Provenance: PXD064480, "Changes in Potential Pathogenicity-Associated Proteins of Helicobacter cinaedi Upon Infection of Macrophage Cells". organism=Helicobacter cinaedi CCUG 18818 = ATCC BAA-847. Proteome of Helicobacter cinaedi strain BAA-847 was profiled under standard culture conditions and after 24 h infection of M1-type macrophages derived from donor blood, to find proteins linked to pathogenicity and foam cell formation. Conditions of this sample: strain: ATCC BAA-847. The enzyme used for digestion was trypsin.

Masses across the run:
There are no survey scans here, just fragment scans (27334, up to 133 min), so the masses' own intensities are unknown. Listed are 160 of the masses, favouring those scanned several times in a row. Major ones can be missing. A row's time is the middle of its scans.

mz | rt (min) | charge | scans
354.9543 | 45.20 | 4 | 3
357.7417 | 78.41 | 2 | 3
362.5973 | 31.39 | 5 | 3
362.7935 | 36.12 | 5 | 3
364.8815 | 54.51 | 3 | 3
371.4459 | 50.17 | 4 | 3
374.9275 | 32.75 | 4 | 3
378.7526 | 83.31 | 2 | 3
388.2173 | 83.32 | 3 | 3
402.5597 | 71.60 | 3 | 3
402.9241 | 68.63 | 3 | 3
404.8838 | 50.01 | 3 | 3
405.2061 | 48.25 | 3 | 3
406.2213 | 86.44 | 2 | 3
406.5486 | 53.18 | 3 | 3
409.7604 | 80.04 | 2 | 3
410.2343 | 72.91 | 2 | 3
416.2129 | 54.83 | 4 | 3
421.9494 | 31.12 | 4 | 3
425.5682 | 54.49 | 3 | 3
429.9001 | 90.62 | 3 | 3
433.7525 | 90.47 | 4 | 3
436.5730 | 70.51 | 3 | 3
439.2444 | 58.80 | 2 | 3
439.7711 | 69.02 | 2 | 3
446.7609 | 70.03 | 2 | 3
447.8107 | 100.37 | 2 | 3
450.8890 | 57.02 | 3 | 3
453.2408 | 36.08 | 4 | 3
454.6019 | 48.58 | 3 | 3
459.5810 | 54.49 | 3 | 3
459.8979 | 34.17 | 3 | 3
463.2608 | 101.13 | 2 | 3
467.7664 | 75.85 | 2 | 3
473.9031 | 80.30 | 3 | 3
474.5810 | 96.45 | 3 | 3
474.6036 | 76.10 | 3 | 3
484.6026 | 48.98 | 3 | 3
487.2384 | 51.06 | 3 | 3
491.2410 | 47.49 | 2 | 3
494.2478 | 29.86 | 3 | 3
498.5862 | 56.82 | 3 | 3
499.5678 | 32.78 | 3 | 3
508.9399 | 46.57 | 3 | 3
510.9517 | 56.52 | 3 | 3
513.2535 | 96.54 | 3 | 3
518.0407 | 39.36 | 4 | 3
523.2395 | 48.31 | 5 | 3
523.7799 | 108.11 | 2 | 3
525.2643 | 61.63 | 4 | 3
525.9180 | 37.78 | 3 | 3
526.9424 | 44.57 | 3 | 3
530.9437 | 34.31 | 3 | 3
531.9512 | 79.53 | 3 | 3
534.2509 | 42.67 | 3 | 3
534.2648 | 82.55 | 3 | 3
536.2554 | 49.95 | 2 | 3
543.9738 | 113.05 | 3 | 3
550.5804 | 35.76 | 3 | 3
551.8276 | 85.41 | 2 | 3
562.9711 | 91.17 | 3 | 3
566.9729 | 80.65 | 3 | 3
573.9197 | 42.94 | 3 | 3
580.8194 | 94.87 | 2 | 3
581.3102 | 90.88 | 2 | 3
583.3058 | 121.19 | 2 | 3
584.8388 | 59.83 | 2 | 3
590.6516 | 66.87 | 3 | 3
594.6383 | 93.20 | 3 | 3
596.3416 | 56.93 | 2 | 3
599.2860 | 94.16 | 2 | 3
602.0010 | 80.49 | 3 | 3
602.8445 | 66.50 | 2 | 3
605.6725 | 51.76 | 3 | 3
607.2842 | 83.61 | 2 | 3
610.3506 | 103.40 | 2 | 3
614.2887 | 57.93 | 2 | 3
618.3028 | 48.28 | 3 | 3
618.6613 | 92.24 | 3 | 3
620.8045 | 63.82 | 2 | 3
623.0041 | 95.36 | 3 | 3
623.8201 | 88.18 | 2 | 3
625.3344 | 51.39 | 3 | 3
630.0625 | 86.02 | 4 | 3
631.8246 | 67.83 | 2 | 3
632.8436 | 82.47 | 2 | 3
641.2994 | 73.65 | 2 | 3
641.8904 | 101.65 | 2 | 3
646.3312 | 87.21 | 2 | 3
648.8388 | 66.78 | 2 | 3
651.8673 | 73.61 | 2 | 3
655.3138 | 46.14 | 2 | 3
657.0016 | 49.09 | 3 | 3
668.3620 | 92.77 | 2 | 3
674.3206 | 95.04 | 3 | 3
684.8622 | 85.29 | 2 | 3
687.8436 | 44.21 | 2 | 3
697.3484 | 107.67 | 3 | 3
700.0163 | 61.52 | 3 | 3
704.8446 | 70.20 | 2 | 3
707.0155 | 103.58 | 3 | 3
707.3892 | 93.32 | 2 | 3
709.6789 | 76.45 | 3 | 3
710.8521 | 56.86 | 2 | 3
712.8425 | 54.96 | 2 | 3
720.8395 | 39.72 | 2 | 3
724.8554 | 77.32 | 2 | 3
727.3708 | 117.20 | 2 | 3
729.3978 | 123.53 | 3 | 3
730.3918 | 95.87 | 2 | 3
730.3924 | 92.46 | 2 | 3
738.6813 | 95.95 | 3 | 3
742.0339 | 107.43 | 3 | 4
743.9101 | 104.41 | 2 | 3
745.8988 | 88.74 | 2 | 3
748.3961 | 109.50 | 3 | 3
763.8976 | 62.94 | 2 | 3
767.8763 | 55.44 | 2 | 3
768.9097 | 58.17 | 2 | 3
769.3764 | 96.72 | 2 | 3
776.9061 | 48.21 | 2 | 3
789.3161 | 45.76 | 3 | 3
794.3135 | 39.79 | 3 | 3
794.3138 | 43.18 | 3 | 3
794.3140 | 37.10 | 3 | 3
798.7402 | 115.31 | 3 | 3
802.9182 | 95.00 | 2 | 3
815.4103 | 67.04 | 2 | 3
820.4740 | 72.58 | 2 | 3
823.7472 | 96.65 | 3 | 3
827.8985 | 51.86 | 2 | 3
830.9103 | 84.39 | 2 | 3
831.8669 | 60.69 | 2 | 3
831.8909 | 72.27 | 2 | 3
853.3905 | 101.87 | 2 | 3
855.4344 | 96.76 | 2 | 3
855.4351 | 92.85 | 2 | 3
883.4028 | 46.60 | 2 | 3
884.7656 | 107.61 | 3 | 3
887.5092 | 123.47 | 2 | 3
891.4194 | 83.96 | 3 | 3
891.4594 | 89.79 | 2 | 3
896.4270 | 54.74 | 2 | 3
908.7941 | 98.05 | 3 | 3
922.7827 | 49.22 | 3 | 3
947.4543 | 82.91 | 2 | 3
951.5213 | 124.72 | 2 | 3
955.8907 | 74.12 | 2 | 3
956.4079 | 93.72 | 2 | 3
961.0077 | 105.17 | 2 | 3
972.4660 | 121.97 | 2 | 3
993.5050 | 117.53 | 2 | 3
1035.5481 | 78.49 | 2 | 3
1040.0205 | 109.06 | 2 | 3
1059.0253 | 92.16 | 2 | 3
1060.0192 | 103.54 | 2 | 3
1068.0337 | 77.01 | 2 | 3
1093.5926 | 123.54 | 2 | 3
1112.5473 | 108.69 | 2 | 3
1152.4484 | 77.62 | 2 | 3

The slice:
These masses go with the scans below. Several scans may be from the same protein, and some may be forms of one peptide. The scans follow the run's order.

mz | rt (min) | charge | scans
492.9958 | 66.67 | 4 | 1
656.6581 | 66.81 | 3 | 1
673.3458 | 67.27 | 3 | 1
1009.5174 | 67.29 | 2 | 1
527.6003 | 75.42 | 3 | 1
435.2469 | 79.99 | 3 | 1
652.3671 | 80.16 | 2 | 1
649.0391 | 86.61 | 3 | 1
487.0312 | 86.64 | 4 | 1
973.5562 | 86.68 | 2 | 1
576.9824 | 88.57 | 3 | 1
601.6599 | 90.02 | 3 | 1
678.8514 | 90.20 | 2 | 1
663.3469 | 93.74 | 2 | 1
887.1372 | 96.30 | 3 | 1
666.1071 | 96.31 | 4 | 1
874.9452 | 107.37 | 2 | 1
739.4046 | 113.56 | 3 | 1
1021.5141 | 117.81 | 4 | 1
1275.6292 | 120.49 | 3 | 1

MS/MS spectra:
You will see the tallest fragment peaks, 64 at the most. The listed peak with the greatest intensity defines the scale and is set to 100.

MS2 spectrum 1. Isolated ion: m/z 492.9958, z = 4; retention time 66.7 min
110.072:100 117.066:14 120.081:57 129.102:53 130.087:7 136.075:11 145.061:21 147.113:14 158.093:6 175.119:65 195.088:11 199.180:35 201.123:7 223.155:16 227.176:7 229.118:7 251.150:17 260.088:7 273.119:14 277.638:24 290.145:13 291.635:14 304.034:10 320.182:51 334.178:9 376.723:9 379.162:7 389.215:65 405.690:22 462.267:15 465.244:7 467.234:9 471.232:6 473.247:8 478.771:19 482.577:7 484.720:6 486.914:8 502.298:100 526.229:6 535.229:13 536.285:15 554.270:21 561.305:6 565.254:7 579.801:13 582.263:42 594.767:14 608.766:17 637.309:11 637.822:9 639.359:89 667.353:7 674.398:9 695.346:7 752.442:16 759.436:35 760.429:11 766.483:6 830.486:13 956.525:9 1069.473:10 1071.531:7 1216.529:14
Ions assigned: {"175.119": "y1", "290.145": "y2", "389.215": "y3", "502.298": "y4", "639.359": "y5", "320.182": "y5++", "752.442": "y6", "376.723": "y6++", "956.525": "y8", "478.771": "y8++", "536.285": "y9++", "579.801": "y10++", "637.309": "y11++", "145.061": "b2", "260.088": "b3", "582.263": "b6", "291.635": "b6++", "695.346": "b7", "405.690": "b8++", "535.229": "b11++", "1216.529": "b12", "608.766": "b12++", "158.093": "y1-NH3", "273.119": "y2-NH3", "526.229": "b11-H2O++", "117.066": "a2", "554.270": "a6", "667.353": "a7", "195.088": "GH internal", "201.123": "LD-CO internal", "223.155": "HL-CO internal", "229.118": "LD internal", "251.150": "HL internal", "465.244": "HIVD internal", "110.072": "H immonium", "120.081": "F immonium"}
Assignment: SGDKGHLDSN[+0.9840]GFIHIVDR at M+1 (confidence 90%)

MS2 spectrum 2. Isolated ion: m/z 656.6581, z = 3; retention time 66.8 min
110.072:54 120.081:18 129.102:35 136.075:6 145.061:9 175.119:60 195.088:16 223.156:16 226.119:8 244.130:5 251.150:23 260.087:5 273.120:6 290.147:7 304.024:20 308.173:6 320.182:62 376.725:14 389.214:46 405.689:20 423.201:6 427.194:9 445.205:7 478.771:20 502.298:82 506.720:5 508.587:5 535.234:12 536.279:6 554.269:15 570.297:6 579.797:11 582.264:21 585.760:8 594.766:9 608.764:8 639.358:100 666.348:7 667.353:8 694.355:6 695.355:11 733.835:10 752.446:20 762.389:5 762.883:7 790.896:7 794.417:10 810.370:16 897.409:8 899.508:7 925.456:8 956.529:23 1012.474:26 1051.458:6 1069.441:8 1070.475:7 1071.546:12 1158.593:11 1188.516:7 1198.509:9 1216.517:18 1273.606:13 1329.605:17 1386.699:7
Ions assigned: {"175.119": "y1", "290.147": "y2", "389.214": "y3", "502.298": "y4", "639.358": "y5", "320.182": "y5++", "752.446": "y6", "376.725": "y6++", "899.508": "y7", "956.529": "y8", "478.771": "y8++", "1071.546": "y9", "536.279": "y9++", "1158.593": "y10", "579.797": "y10++", "1273.606": "y11", "1386.699": "y12", "762.389": "y13++", "790.896": "y14++", "570.297": "y15+++", "145.061": "b2", "260.087": "b3", "445.205": "b5", "582.264": "b6", "695.355": "b7", "810.370": "b8", "405.689": "b8++", "897.409": "b9", "506.720": "b10++", "1069.441": "b11", "535.234": "b11++", "1216.517": "b12", "608.764": "b12++", "1329.605": "b13", "733.835": "b14++", "273.120": "y2-NH3", "427.194": "b5-H2O", "1051.458": "b11-H2O", "1198.509": "b12-H2O", "554.269": "a6", "667.353": "a7", "195.088": "GH internal", "223.156": "HL-CO internal", "244.130": "DK internal", "251.150": "HL internal", "308.173": "GHL internal", "423.201": "GHLD internal", "110.072": "H immonium", "120.081": "F immonium"}
Assignment: SGDKGHLDSN[+0.9840]GFIHIVDR (confidence 99%)

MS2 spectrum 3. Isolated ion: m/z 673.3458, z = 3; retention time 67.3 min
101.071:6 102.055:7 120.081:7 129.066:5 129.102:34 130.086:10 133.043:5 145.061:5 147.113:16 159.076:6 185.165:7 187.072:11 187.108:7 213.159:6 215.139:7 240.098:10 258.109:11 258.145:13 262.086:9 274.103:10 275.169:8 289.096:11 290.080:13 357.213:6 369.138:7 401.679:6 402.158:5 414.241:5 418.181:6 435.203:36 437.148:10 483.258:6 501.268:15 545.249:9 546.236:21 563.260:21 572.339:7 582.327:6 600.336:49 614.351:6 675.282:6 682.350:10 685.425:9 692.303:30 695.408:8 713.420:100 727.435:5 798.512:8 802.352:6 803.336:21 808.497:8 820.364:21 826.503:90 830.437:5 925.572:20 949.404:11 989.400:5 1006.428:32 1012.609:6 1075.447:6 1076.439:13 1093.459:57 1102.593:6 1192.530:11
Ions assigned: {"147.113": "y1", "275.169": "y2", "435.203": "y3", "563.260": "y4", "692.303": "y5", "820.364": "y6", "949.404": "y7", "1006.428": "y8", "1093.459": "y9", "1192.530": "y10", "501.268": "b5", "600.336": "b6", "713.420": "b7", "357.213": "b7++", "826.503": "b8", "925.572": "b9", "1012.609": "b10", "129.102": "y1-H2O", "130.086": "y1-NH3", "258.145": "y2-NH3", "545.249": "y4-H2O", "546.236": "y4-NH3", "675.282": "y5-NH3", "802.352": "y6-H2O", "803.336": "y6-NH3", "401.679": "y6-H2O++", "989.400": "y8-NH3", "1075.447": "y9-H2O", "1076.439": "y9-NH3", "483.258": "b5-H2O", "582.327": "b6-H2O", "695.408": "b7-H2O", "808.497": "b8-H2O", "572.339": "a6", "685.425": "a7", "798.512": "a8", "145.061": "SG internal", "159.076": "GE-CO internal", "185.165": "VL-CO internal", "187.072": "GE internal", "187.108": "SV internal", "213.159": "VL internal", "240.098": "EQ-H2O internal", "258.109": "EQ internal", "274.103": "GES internal", "289.096": "QC[+57.0215] internal", "101.071": "Q immonium", "102.055": "E immonium", "133.043": "C(cam) immonium"}
Assignment: KGESVVLLVSGEQEQC[+57.0215]QK (confidence 99%)

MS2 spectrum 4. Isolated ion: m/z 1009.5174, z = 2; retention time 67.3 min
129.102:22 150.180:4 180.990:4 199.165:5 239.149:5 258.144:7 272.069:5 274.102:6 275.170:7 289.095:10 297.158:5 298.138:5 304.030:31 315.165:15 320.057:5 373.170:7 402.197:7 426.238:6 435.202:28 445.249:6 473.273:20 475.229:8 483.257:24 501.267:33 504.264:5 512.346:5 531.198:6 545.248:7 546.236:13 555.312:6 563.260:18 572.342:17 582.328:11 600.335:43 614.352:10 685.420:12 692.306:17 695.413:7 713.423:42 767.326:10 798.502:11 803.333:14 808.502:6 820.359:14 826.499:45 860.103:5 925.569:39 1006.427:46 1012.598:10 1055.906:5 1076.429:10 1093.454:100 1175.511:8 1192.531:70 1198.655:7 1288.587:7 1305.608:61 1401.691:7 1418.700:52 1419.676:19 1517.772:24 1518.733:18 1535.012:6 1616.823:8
Same neutral mass as scan 3, in a different charge state and at about the same time. The peaks in common include scan 3's y2, y3, y4, y5, y6, y8, y9 and y10.
Ions assigned: {"275.170": "y2", "435.202": "y3", "563.260": "y4", "692.306": "y5", "820.359": "y6", "1006.427": "y8", "1093.454": "y9", "1192.531": "y10", "1305.608": "y11", "1418.700": "y12", "1517.772": "y13", "1616.823": "y14", "315.165": "b3", "402.197": "b4", "501.267": "b5", "600.335": "b6", "713.423": "b7", "826.499": "b8", "925.569": "b9", "1012.598": "b10", "1198.655": "b12", "129.102": "y1-H2O", "258.144": "y2-NH3", "545.248": "y4-H2O", "546.236": "y4-NH3", "803.333": "y6-NH3", "1076.429": "y9-NH3", "1175.511": "y10-NH3", "1288.587": "y11-NH3", "297.158": "b3-H2O", "298.138": "b3-NH3", "483.257": "b5-H2O", "582.328": "b6-H2O", "695.413": "b7-H2O", "808.502": "b8-H2O", "473.273": "a5", "572.342": "a6", "685.420": "a7", "798.502": "a8", "274.102": "GES internal", "289.095": "QC[+57.0215] internal", "373.170": "GESV internal"}
Assignment: KGESVVLLVSGEQEQC[+57.0215]QK (confidence 99%)

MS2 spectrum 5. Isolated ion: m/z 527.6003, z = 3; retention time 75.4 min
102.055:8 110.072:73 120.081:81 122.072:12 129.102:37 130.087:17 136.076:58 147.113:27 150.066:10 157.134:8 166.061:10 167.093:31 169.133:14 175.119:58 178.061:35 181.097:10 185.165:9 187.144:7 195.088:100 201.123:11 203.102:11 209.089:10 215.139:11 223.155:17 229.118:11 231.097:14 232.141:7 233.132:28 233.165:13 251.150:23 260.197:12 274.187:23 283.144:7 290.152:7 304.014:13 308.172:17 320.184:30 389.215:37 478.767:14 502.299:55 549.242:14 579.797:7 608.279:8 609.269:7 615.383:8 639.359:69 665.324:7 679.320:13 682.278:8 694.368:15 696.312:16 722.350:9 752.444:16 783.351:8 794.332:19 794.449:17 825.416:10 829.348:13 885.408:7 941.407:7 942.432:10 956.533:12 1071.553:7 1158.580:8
Against scan 2, the neutral mass is about 387.17 Da lighter. Recurring here: scan 2's y5, y5++, y6, y8, y8++, y9, y10 and y10++. Moved by the same mass: that scan's b6 to 195.088 (b2 here), b11 to 682.278 (b7 here), b12 to 829.348 (b8 here), b13 to 942.432 (b9 here).
Ions assigned: {"175.119": "y1", "389.215": "y3", "502.299": "y4", "639.359": "y5", "320.184": "y5++", "752.444": "y6", "956.533": "y8", "478.767": "y8++", "1071.553": "y9", "1158.580": "y10", "579.797": "y10++", "195.088": "b2", "308.172": "b3", "682.278": "b7", "829.348": "b8", "942.432": "b9", "167.093": "a2", "201.123": "LD-CO internal", "223.155": "HL-CO internal", "229.118": "LD internal", "251.150": "HL internal", "110.072": "H immonium", "120.081": "F immonium"}
Assignment: GHLDSN[+0.9840]GFIHIVDR (confidence 98%)

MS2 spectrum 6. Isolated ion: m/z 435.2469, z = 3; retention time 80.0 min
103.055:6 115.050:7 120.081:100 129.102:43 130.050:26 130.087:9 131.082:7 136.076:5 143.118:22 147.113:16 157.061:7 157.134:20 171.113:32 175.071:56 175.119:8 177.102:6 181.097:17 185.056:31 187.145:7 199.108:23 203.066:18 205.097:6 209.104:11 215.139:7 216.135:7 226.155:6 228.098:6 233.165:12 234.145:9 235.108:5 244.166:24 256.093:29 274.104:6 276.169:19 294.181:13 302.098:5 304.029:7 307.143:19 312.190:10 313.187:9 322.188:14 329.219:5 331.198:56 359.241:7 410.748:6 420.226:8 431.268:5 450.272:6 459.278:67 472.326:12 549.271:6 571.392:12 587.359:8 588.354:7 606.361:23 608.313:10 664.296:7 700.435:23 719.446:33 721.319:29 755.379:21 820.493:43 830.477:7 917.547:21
Ions assigned: {"147.113": "y1", "234.145": "y2", "331.198": "y3", "606.361": "y5", "719.446": "y6", "820.493": "y7", "410.748": "y7++", "917.547": "y8", "459.278": "y8++", "203.066": "b2", "274.104": "b3", "129.102": "y1-H2O", "130.087": "y1-NH3", "216.135": "y2-H2O", "313.187": "y3-H2O", "588.354": "y5-H2O", "450.272": "y8-H2O++", "185.056": "b2-H2O", "256.093": "b3-H2O", "175.071": "a2", "171.113": "PT-CO internal", "181.097": "PT-H2O internal", "187.145": "TL-CO internal", "199.108": "PT internal", "215.139": "TL internal", "226.155": "KP internal", "276.169": "FK internal", "294.181": "LPT-H2O internal", "312.190": "LPT internal", "587.359": "PTLFK internal", "120.081": "F immonium"}
Assignment: DSALPTLFKPSK (confidence 99%)

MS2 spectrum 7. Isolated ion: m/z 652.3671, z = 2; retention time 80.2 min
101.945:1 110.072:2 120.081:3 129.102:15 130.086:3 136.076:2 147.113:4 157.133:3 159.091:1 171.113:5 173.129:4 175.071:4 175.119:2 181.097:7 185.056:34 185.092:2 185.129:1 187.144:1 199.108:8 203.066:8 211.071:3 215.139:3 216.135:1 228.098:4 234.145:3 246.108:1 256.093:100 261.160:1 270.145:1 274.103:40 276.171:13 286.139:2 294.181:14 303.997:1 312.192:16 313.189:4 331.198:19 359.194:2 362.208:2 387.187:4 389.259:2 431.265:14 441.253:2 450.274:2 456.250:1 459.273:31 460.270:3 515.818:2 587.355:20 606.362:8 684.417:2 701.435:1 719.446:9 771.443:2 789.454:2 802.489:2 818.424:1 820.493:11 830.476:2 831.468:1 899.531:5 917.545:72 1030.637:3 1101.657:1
Same neutral mass as scan 6, at another charge and at about the same time. Recurring here: scan 6's y1, y2, y3, y5, y6, y7, y8 and y8++.
Ions assigned: {"147.113": "y1", "234.145": "y2", "331.198": "y3", "606.362": "y5", "719.446": "y6", "820.493": "y7", "917.545": "y8", "459.273": "y8++", "1030.637": "y9", "515.818": "y9++", "1101.657": "y10", "203.066": "b2", "274.103": "b3", "387.187": "b4", "129.102": "y1-H2O", "130.086": "y1-NH3", "216.135": "y2-H2O", "313.189": "y3-H2O", "701.435": "y6-H2O", "802.489": "y7-H2O", "899.531": "y8-H2O", "450.274": "y8-H2O++", "185.056": "b2-H2O", "256.093": "b3-H2O", "175.071": "a2", "246.108": "a3", "359.194": "a4", "157.133": "AL-CO internal", "171.113": "PT-CO internal", "181.097": "PT-H2O internal", "185.092": "PS internal", "185.129": "AL internal", "187.144": "TL-CO internal", "199.108": "PT internal", "215.139": "TL internal", "261.160": "LF internal", "276.171": "FK internal", "294.181": "LPT-H2O internal", "312.192": "LPT internal", "362.208": "TLF internal", "587.355": "PTLFK internal", "120.081": "F immonium"}
Assignment: DSALPTLFKPSK (confidence 99%)

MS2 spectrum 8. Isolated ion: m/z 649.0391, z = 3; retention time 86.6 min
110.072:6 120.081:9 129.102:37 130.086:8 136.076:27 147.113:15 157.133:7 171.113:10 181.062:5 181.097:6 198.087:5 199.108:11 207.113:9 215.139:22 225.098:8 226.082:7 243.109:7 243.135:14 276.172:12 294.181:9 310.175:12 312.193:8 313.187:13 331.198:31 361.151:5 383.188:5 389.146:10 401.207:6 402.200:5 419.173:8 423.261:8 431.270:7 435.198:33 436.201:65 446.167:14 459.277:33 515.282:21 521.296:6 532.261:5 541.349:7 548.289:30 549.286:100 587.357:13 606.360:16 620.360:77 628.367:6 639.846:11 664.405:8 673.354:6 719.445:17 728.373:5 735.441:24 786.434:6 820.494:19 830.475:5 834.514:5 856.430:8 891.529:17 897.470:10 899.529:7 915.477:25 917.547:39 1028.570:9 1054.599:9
Compared with scan 7, this peptide measures about 641.38 Da heavier. The peaks in common include scan 7's y1, y3, y5, y6, y7, y8 and y8++. Moved by the same mass: scan 7's b3 to 915.477 (b9 here), b4 to 1028.570 (b10 here).
Ions assigned: {"147.113": "y1", "331.198": "y3", "606.360": "y5", "719.445": "y6", "820.494": "y7", "917.547": "y8", "459.277": "y8++", "243.135": "b2", "401.207": "b4", "915.477": "b9", "1028.570": "b10", "129.102": "y1-H2O", "130.086": "y1-NH3", "313.187": "y3-H2O", "899.529": "y8-H2O", "383.188": "b4-H2O", "897.470": "b9-H2O", "215.139": "a2", "294.181": "LPT-H2O internal", "312.193": "LPT internal", "402.200": "KDSA internal", "587.357": "PTLFK internal", "120.081": "F immonium"}
Assignment: LESALKDSALPTLFKPSK (confidence 99%)

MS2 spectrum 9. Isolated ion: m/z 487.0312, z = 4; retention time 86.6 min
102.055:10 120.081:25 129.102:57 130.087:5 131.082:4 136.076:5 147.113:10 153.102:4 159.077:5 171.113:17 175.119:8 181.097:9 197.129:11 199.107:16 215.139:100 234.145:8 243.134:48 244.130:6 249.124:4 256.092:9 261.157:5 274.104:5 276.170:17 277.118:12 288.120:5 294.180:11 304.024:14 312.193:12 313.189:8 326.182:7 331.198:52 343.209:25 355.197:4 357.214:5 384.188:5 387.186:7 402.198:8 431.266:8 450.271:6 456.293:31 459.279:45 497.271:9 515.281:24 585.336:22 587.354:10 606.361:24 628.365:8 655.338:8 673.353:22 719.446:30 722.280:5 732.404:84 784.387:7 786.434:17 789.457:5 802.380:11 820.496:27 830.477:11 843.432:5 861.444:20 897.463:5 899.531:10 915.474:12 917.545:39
The same neutral mass as scan 8, at another charge and at about the same time. Shared peaks include that scan's b9, y1, y3, y5, y6, y7, y8 and y8++.
Ions assigned: {"147.113": "y1", "234.145": "y2", "331.198": "y3", "606.361": "y5", "719.446": "y6", "820.496": "y7", "917.545": "y8", "459.279": "y8++", "243.134": "b2", "915.474": "b9", "129.102": "y1-H2O", "130.087": "y1-NH3", "313.189": "y3-H2O", "899.531": "y8-H2O", "450.271": "y8-H2O++", "897.463": "b9-H2O", "215.139": "a2", "131.082": "SA-CO internal", "159.077": "SA internal", "171.113": "PT-CO internal", "181.097": "PT-H2O internal", "199.107": "PT internal", "244.130": "KD internal", "256.092": "DSA-H2O internal", "274.104": "DSA internal", "276.170": "FK internal", "288.120": "ESA internal", "294.180": "LPT-H2O internal", "312.193": "LPT internal", "357.214": "LKD internal", "387.186": "DSAL internal", "402.198": "KDSA internal", "587.354": "PTLFK internal", "102.055": "E immonium", "120.081": "F immonium"}
Assignment: LESALKDSALPTLFKPSK (confidence 99%)
Likely co-fragmented peptide: LEFEIPAR/2 at m/z 487.77, with y1 175.119, y3 343.209, y4 456.293, y5 585.336, y6 732.404, y7 861.444

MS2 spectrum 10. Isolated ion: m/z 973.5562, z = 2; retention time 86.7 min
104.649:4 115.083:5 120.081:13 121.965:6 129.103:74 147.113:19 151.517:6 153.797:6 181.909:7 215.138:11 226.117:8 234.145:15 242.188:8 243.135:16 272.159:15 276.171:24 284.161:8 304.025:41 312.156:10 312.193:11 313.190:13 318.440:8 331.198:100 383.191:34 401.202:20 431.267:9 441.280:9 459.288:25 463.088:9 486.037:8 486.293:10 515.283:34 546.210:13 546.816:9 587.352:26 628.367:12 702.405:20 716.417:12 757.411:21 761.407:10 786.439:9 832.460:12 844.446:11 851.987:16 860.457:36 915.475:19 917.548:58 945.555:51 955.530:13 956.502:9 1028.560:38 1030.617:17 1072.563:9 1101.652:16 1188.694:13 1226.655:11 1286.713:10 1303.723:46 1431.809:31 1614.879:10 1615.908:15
Ions assigned: {"147.113": "y1", "234.145": "y2", "331.198": "y3", "459.288": "y4", "917.548": "y8", "1030.617": "y9", "1101.652": "y10", "1188.694": "y11", "1303.723": "y12", "1431.809": "y13", "716.417": "y13++", "851.987": "y16++", "243.135": "b2", "401.202": "b4", "757.411": "b7", "844.446": "b8", "915.475": "b9", "1028.560": "b10", "1226.655": "b12", "1614.879": "b15", "129.103": "y1-H2O", "313.190": "y3-H2O", "441.280": "y4-H2O", "702.405": "y6-NH3", "1286.713": "y12-NH3", "312.156": "b3-H2O", "383.191": "b4-H2O", "215.138": "a2", "242.188": "LK internal", "272.159": "SAL internal", "276.171": "FK internal", "312.193": "LPT internal", "587.352": "PTLFK internal", "120.081": "F immonium"}
Assignment: LESALKDSALPTLFKPSK at M+1 (confidence 99%)

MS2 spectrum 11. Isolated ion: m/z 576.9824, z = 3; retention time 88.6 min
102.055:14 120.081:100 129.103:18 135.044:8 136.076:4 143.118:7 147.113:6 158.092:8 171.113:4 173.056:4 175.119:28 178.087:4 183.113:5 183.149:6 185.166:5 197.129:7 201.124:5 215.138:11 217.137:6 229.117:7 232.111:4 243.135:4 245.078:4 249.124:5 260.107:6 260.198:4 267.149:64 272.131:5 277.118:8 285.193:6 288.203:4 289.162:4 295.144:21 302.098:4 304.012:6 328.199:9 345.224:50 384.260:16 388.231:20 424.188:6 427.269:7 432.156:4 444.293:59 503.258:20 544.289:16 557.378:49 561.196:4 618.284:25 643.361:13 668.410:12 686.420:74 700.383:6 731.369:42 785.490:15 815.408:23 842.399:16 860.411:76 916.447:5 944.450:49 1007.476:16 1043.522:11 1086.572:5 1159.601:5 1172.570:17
Ions assigned: none
Assignment: no peptide assigned
Several fragments fit a peptide of similar m/z: FFELDDVNR/2 at m/z 577.78, with y1 175.119, y2 289.162, b2 295.144, y3 388.231, b3 424.188, y4 503.258, y5 618.284, y6 731.369, y7 860.411, y8 1007.476

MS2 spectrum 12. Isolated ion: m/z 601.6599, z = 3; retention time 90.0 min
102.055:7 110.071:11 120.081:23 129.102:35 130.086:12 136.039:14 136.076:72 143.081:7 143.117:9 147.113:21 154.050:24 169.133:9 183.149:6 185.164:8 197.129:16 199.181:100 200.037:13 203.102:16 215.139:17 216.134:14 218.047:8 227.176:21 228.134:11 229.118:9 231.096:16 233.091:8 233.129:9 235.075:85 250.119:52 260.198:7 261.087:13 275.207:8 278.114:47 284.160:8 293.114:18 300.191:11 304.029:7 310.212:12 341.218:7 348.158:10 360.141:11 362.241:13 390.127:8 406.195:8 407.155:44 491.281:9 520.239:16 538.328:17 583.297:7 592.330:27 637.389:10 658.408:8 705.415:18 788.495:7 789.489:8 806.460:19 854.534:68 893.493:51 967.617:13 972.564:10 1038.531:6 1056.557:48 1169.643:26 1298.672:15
Ions assigned: {"147.113": "y1", "275.207": "y2", "362.241": "y3", "491.281": "y4", "592.330": "y5", "705.415": "y6", "806.460": "y7", "893.493": "y8", "1056.557": "y9", "1169.643": "y10", "1298.672": "y11", "227.176": "b2", "341.218": "b3", "129.102": "y1-H2O", "130.086": "y1-NH3", "199.181": "a2", "406.195": "YEL internal", "407.155": "NYE internal", "520.239": "INYE internal", "102.055": "E immonium", "136.076": "Y immonium"}
Assignment: LINYELYSTLTESKK at M+1 (confidence 99%)

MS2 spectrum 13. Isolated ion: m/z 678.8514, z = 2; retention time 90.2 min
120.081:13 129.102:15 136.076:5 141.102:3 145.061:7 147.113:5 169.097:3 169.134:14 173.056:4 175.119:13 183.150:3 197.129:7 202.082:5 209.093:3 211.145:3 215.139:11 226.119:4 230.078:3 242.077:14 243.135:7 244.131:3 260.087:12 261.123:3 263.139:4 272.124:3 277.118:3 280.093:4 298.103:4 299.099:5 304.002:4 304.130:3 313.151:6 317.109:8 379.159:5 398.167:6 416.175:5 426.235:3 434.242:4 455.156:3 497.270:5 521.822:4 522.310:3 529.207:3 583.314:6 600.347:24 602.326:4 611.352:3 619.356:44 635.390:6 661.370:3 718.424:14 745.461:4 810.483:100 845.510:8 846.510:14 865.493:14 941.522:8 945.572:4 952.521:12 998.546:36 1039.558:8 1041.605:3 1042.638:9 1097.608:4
Ions assigned: {"175.119": "y1", "600.347": "y6", "810.483": "y8", "941.522": "y9", "998.546": "y10", "1097.608": "y11", "173.056": "b2", "260.087": "b3", "416.175": "b5", "583.314": "y6-NH3", "242.077": "b3-H2O", "398.167": "b5-H2O", "529.207": "b6-H2O", "145.061": "a2", "183.150": "PL-CO internal", "211.145": "PL internal", "313.151": "PGSA internal", "426.235": "PGSAI internal"}
Assignment: DGSVGMPLPGSAIR (confidence 99%)
Likely co-fragmented peptide: SGGDSSFVPYLAR/2 at m/z 678.33, with b3 202.082, b4 317.109, y5 619.356, y6 718.424, y7 865.493, y8 952.521, y9 1039.558

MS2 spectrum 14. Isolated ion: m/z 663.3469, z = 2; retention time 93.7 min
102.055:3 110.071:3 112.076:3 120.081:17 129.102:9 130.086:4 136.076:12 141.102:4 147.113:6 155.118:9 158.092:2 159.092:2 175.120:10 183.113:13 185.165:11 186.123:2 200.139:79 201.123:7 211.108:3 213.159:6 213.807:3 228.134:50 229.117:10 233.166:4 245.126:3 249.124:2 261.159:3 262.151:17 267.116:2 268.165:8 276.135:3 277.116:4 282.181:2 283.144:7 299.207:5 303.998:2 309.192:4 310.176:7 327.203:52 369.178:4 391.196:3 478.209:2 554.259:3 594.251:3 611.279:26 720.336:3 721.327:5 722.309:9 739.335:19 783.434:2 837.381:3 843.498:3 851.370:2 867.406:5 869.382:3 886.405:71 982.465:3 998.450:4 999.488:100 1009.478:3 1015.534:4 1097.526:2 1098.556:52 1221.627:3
Ions assigned: {"175.120": "y1", "262.151": "y2", "391.196": "y3", "554.259": "y4", "611.279": "y5", "739.335": "y6", "886.405": "y7", "999.488": "y8", "1098.556": "y9", "228.134": "b2", "327.203": "b3", "158.092": "y1-NH3", "245.126": "y2-NH3", "594.251": "y5-NH3", "721.327": "y6-H2O", "722.309": "y6-NH3", "869.382": "y7-NH3", "982.465": "y8-NH3", "211.108": "b2-NH3", "309.192": "b3-H2O", "310.176": "b3-NH3", "200.139": "a2", "299.207": "a3", "185.165": "LV-CO internal", "213.159": "LV internal", "233.166": "IF-CO internal", "261.159": "IF internal", "276.135": "FQ internal", "102.055": "E immonium", "120.081": "F immonium", "136.076": "Y immonium"}
Assignment: NLVIFQGYESR (confidence 99%)

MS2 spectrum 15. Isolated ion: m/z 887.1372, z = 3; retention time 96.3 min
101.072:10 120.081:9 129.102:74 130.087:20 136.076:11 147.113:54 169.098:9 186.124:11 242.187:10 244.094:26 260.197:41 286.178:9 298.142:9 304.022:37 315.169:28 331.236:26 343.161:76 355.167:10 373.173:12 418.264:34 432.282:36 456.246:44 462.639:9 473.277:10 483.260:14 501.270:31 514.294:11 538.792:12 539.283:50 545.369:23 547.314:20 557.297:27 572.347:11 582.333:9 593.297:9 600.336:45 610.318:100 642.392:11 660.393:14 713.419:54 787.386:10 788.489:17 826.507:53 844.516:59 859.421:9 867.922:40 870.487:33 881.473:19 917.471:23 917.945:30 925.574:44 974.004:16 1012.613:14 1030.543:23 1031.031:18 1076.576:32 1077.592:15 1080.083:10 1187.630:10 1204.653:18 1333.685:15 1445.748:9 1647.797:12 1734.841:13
Against scan 4, the neutral mass is about 641.37 Da heavier. Recurring here: scan 4's b3, b5, b6, b7, b8, b9 and b10. Shifted by that mass: scan 4's y3 to 1076.576 (y9 here), y4 to 1204.653 (y10 here), y5 to 1333.685 (y11 here), y8 to 1647.797 (y14 here), y9 to 1734.841 (y15 here).
Ions assigned: {"147.113": "y1", "260.197": "y2", "331.236": "y3", "418.264": "y4", "547.314": "y5", "660.393": "y6", "788.489": "y7", "1076.576": "y9", "538.792": "y9++", "1204.653": "y10", "1333.685": "y11", "1647.797": "y14", "1734.841": "y15", "867.922": "y15++", "917.471": "y16++", "974.004": "y17++", "1030.543": "y18++", "1080.083": "y19++", "186.124": "b2", "315.169": "b3", "501.270": "b5", "600.336": "b6", "713.419": "b7", "826.507": "b8", "925.574": "b9", "1012.613": "b10", "129.102": "y1-H2O", "130.087": "y1-NH3", "242.187": "y2-H2O", "642.392": "y6-H2O", "1187.630": "y10-NH3", "787.386": "y13-NH3++", "859.421": "y15-NH3++", "169.098": "b2-NH3", "298.142": "b3-NH3", "483.260": "b5-H2O", "582.333": "b6-H2O", "473.277": "a5", "881.473": "parent-NH3+++", "286.178": "SVV internal", "373.173": "GESV internal", "101.072": "Q immonium"}
Assignment: KGESVVLLVSGEQEQC[+57.0215]QKLESALK (confidence 99%)

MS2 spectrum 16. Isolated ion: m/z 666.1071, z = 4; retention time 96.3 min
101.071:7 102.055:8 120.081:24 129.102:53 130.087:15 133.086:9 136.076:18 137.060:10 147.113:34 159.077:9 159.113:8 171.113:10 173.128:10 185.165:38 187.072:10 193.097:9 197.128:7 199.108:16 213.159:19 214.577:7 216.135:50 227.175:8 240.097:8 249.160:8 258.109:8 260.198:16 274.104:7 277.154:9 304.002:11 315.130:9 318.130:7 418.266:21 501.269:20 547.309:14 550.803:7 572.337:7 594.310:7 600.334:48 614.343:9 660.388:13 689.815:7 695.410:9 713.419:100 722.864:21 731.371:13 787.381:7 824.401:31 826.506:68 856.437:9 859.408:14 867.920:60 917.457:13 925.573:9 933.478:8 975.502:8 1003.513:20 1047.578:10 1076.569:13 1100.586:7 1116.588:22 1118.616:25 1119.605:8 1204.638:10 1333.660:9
Ions assigned: {"147.113": "y1", "260.198": "y2", "418.266": "y4", "547.309": "y5", "660.388": "y6", "1076.569": "y9", "1204.638": "y10", "1333.660": "y11", "731.371": "y12++", "824.401": "y14++", "867.920": "y15++", "917.457": "y16++", "501.269": "b5", "600.334": "b6", "713.419": "b7", "826.506": "b8", "925.573": "b9", "129.102": "y1-H2O", "130.087": "y1-NH3", "594.310": "y10-NH3++", "722.864": "y12-NH3++", "787.381": "y13-NH3++", "859.408": "y15-NH3++", "695.410": "b7-H2O", "572.337": "a6", "159.077": "SA internal", "185.165": "VL-CO internal", "187.072": "GE internal", "213.159": "VL internal", "227.175": "LL internal", "240.097": "EQ-H2O internal", "258.109": "EQ internal", "274.104": "GES internal", "315.130": "GEQ internal", "101.071": "Q immonium", "102.055": "E immonium"}
Assignment: KGESVVLLVSGEQEQC[+57.0215]QKLESALK at M+2 (confidence 99%)

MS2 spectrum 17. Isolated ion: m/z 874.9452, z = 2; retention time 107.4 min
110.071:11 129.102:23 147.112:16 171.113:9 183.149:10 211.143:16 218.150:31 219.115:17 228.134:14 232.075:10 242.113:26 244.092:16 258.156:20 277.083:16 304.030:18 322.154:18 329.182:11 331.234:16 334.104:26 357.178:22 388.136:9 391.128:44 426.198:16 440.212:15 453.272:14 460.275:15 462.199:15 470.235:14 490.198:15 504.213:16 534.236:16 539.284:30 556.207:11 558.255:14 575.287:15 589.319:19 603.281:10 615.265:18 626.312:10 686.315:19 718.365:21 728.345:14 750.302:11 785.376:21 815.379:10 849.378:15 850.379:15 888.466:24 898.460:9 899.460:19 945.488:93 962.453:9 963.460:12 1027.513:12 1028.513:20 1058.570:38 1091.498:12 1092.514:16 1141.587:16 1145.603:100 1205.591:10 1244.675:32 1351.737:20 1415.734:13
Ions assigned: {"147.112": "y1", "218.150": "y2", "331.234": "y3", "460.275": "y4", "589.319": "y5", "718.365": "y6", "888.466": "y8", "945.488": "y9", "1058.570": "y10", "1145.603": "y11", "1244.675": "y12", "171.113": "b2", "228.134": "b3", "357.178": "b4", "504.213": "b5", "603.281": "b6", "129.102": "y1-H2O", "440.212": "b5-CH4SO", "539.284": "b6-CH4SO", "626.312": "b7-CH4SO", "329.182": "a4", "575.287": "a6", "244.092": "GGE internal", "334.104": "GEM[+15.9949] internal", "388.136": "EEE internal", "391.128": "GGEM[+15.9949] internal"}
Assignment: IGGEM[+15.9949]VSLGGIEEEIAK at M+1 (confidence 99%)

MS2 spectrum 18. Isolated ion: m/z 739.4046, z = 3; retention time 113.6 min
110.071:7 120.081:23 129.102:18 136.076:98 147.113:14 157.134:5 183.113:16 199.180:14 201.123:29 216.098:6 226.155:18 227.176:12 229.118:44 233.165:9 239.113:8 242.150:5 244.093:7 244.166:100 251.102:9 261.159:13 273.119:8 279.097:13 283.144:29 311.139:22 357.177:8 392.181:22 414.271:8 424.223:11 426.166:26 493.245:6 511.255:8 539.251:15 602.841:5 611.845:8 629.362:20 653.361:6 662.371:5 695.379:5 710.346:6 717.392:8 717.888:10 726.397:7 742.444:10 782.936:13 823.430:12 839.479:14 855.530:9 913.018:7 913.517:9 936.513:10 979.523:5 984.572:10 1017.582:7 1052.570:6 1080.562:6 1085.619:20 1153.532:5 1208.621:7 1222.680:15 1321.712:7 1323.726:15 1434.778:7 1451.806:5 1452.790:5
Ions assigned: {"147.113": "y1", "244.166": "y2", "414.271": "y4", "629.362": "y6", "742.444": "y7", "855.530": "y8", "984.572": "y9", "1085.619": "y10", "1222.680": "y11", "611.845": "y11++", "1323.726": "y12", "662.371": "y12++", "726.397": "y13++", "782.936": "y14++", "839.479": "y15++", "913.018": "y16++", "229.118": "b2", "392.181": "b3", "539.251": "b4", "129.102": "y1-H2O", "226.155": "y2-H2O", "602.841": "y11-H2O++", "653.361": "y12-H2O++", "717.392": "y13-H2O++", "717.888": "y13-NH3++", "201.123": "a2", "511.255": "a4", "199.180": "LI-CO internal", "216.098": "SQ internal", "227.176": "LI internal", "233.165": "FL-CO internal", "239.113": "TH internal", "242.150": "IQ internal", "251.102": "DY-CO internal", "261.159": "FL internal", "273.119": "SQG internal", "279.097": "DY internal", "283.144": "YF-CO internal", "311.139": "YF internal", "424.223": "YFL internal", "426.166": "DYF internal", "110.071": "H immonium", "120.081": "F immonium", "136.076": "Y immonium", "913.517": "y16++ 13C"}
Assignment: IDYFLIQTHTELISQGLPK (confidence 99%)

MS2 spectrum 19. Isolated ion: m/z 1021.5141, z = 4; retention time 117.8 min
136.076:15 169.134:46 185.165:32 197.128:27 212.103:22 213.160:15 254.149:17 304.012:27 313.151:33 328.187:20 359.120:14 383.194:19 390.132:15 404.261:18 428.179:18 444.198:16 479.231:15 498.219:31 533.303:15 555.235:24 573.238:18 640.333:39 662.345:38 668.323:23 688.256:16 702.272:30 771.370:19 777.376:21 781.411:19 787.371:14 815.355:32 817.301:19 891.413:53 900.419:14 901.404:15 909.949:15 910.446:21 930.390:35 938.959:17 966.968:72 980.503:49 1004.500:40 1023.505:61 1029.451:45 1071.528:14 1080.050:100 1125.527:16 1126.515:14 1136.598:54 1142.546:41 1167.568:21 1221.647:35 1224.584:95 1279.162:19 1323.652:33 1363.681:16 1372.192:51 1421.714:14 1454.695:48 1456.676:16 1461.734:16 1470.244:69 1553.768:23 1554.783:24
Ions assigned: {"404.261": "y3", "533.303": "y4", "662.345": "y5", "777.376": "y6", "891.413": "y7", "1004.500": "y8", "1167.568": "y9", "1224.584": "y10", "1323.652": "y11", "1454.695": "y12", "1553.768": "y13", "909.949": "y15++", "966.968": "y17++", "1023.505": "y18++", "1080.050": "y19++", "1136.598": "y20++", "1221.647": "y22++", "1279.162": "y23++", "1372.192": "y25++", "1421.714": "y26++", "1470.244": "y27++", "980.503": "y27+++", "213.160": "b2", "328.187": "b3", "640.333": "b6", "771.370": "b7", "900.419": "b8", "1029.451": "b9", "1142.546": "b10", "1071.528": "y19-NH3++", "1363.681": "y25-NH3++", "1461.734": "y27-NH3++", "1125.527": "b10-NH3", "185.165": "a2", "169.134": "PV-CO internal", "197.128": "PV internal", "212.103": "PN internal", "254.149": "PVG internal", "313.151": "PNT internal", "359.120": "NDE internal", "383.194": "PVGE internal", "390.132": "MEE internal", "428.179": "DPNT internal", "498.219": "PVGED internal", "573.238": "PNTME internal", "702.272": "PNTMEE internal", "136.076": "Y immonium", "910.446": "y15++ 13C", "1554.783": "y13 13C"}
Assignment: IVDPNTMEELPVGEDGLILIGGHQVMVGYLNDEEKTR at M+2 (confidence 99%)

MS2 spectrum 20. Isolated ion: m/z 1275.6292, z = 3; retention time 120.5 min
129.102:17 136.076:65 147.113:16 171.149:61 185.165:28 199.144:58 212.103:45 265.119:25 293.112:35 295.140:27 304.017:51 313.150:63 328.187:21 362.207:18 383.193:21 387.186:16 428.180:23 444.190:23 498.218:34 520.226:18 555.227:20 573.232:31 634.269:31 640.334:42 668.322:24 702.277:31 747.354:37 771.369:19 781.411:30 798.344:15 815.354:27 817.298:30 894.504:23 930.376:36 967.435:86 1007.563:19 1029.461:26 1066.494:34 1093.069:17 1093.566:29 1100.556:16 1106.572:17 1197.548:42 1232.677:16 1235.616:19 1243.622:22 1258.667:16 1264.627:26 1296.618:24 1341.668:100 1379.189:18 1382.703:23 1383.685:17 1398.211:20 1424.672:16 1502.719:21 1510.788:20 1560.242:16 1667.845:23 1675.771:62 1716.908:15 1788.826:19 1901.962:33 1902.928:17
Ions assigned: {"147.113": "y1", "520.226": "y4", "634.269": "y5", "747.354": "y6", "967.435": "y8", "1066.494": "y9", "1197.548": "y10", "1296.618": "y11", "1424.672": "y12", "1675.771": "y15", "1788.826": "y16", "1901.962": "y17", "1093.069": "y20++", "1243.622": "y23++", "1341.668": "y25++", "1398.211": "y26++", "328.187": "b3", "640.334": "b6", "771.369": "b7", "1029.461": "b9", "1264.627": "b24++", "129.102": "y1-H2O", "387.186": "y3-H2O", "185.165": "a2", "212.103": "PN internal", "295.140": "PNT-H2O internal", "313.150": "PNT internal", "383.193": "PVGE internal", "428.180": "DPNT internal", "444.190": "PNTM internal", "498.218": "PVGED internal", "573.232": "PNTME internal", "702.277": "PNTMEE internal", "136.076": "Y immonium", "1093.566": "y20++ 13C"}
Assignment: IVDPNTMEELPVGEDGLILIGGHQVMVGYLNDEEK at M+1 (confidence 99%)

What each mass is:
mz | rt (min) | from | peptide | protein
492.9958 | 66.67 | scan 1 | SGDKGHLDSN[+0.9840]GFIHIVDR at M+1 | Transporter, major facilitator family protein (A0ABN0BC66)
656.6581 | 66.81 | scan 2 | SGDKGHLDSN[+0.9840]GFIHIVDR | Transporter, major facilitator family protein (A0ABN0BC66)
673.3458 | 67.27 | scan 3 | KGESVVLLVSGEQEQC[+57.0215]QK | Transporter, major facilitator family protein (A0ABN0BC66)
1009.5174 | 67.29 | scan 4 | KGESVVLLVSGEQEQC[+57.0215]QK | Transporter, major facilitator family protein (A0ABN0BC66)
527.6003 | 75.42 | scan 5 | GHLDSN[+0.9840]GFIHIVDR | Transporter, major facilitator family protein (A0ABN0BC66)
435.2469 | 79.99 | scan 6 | DSALPTLFKPSK | Transporter, major facilitator family protein (A0ABN0BC66)
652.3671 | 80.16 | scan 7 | DSALPTLFKPSK | Transporter, major facilitator family protein (A0ABN0BC66)
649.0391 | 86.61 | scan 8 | LESALKDSALPTLFKPSK | Transporter, major facilitator family protein (A0ABN0BC66)
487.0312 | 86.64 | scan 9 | LESALKDSALPTLFKPSK | Transporter, major facilitator family protein (A0ABN0BC66)
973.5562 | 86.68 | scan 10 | LESALKDSALPTLFKPSK at M+1 | Transporter, major facilitator family protein (A0ABN0BC66)
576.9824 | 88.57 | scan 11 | not assigned | -
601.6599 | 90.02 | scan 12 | LINYELYSTLTESKK at M+1 | rimM
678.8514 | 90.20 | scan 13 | DGSVGMPLPGSAIR | Transporter, major facilitator family protein (A0ABN0BC66)
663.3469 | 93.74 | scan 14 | NLVIFQGYESR | rimM
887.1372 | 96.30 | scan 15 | KGESVVLLVSGEQEQC[+57.0215]QKLESALK | Transporter, major facilitator family protein (A0ABN0BC66)
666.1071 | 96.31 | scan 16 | KGESVVLLVSGEQEQC[+57.0215]QKLESALK at M+2 | Transporter, major facilitator family protein (A0ABN0BC66)
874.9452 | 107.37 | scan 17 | IGGEM[+15.9949]VSLGGIEEEIAK at M+1 | Transporter, major facilitator family protein (A0ABN0BC66)
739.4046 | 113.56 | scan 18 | IDYFLIQTHTELISQGLPK | rimM
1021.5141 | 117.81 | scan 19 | IVDPNTMEELPVGEDGLILIGGHQVMVGYLNDEEKTR at M+2 | Transporter, major facilitator family protein (A0ABN0BC66)
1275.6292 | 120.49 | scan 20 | IVDPNTMEELPVGEDGLILIGGHQVMVGYLNDEEK at M+1 | Transporter, major facilitator family protein (A0ABN0BC66)

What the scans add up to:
- Scans 1, 2, 3, 4, 5, 6, 7, 8, 9, 10, 13, 15, 16, 17, 19 and 20: 10 peptides of Transporter, major facilitator family protein (HCCG_00931, A0ABN0BC66). These scans cover residues 971-1021, 1035-1052, 1059-1075 and 1098-1133 of its 1162 residues.
- Scans 12, 14 and 18: 3 peptides of Ribosome maturation factor RimM (rimM, A0AAI8MKT5). These scans cover residues 76-86, 92-106 and 146-164 of its 195 residues.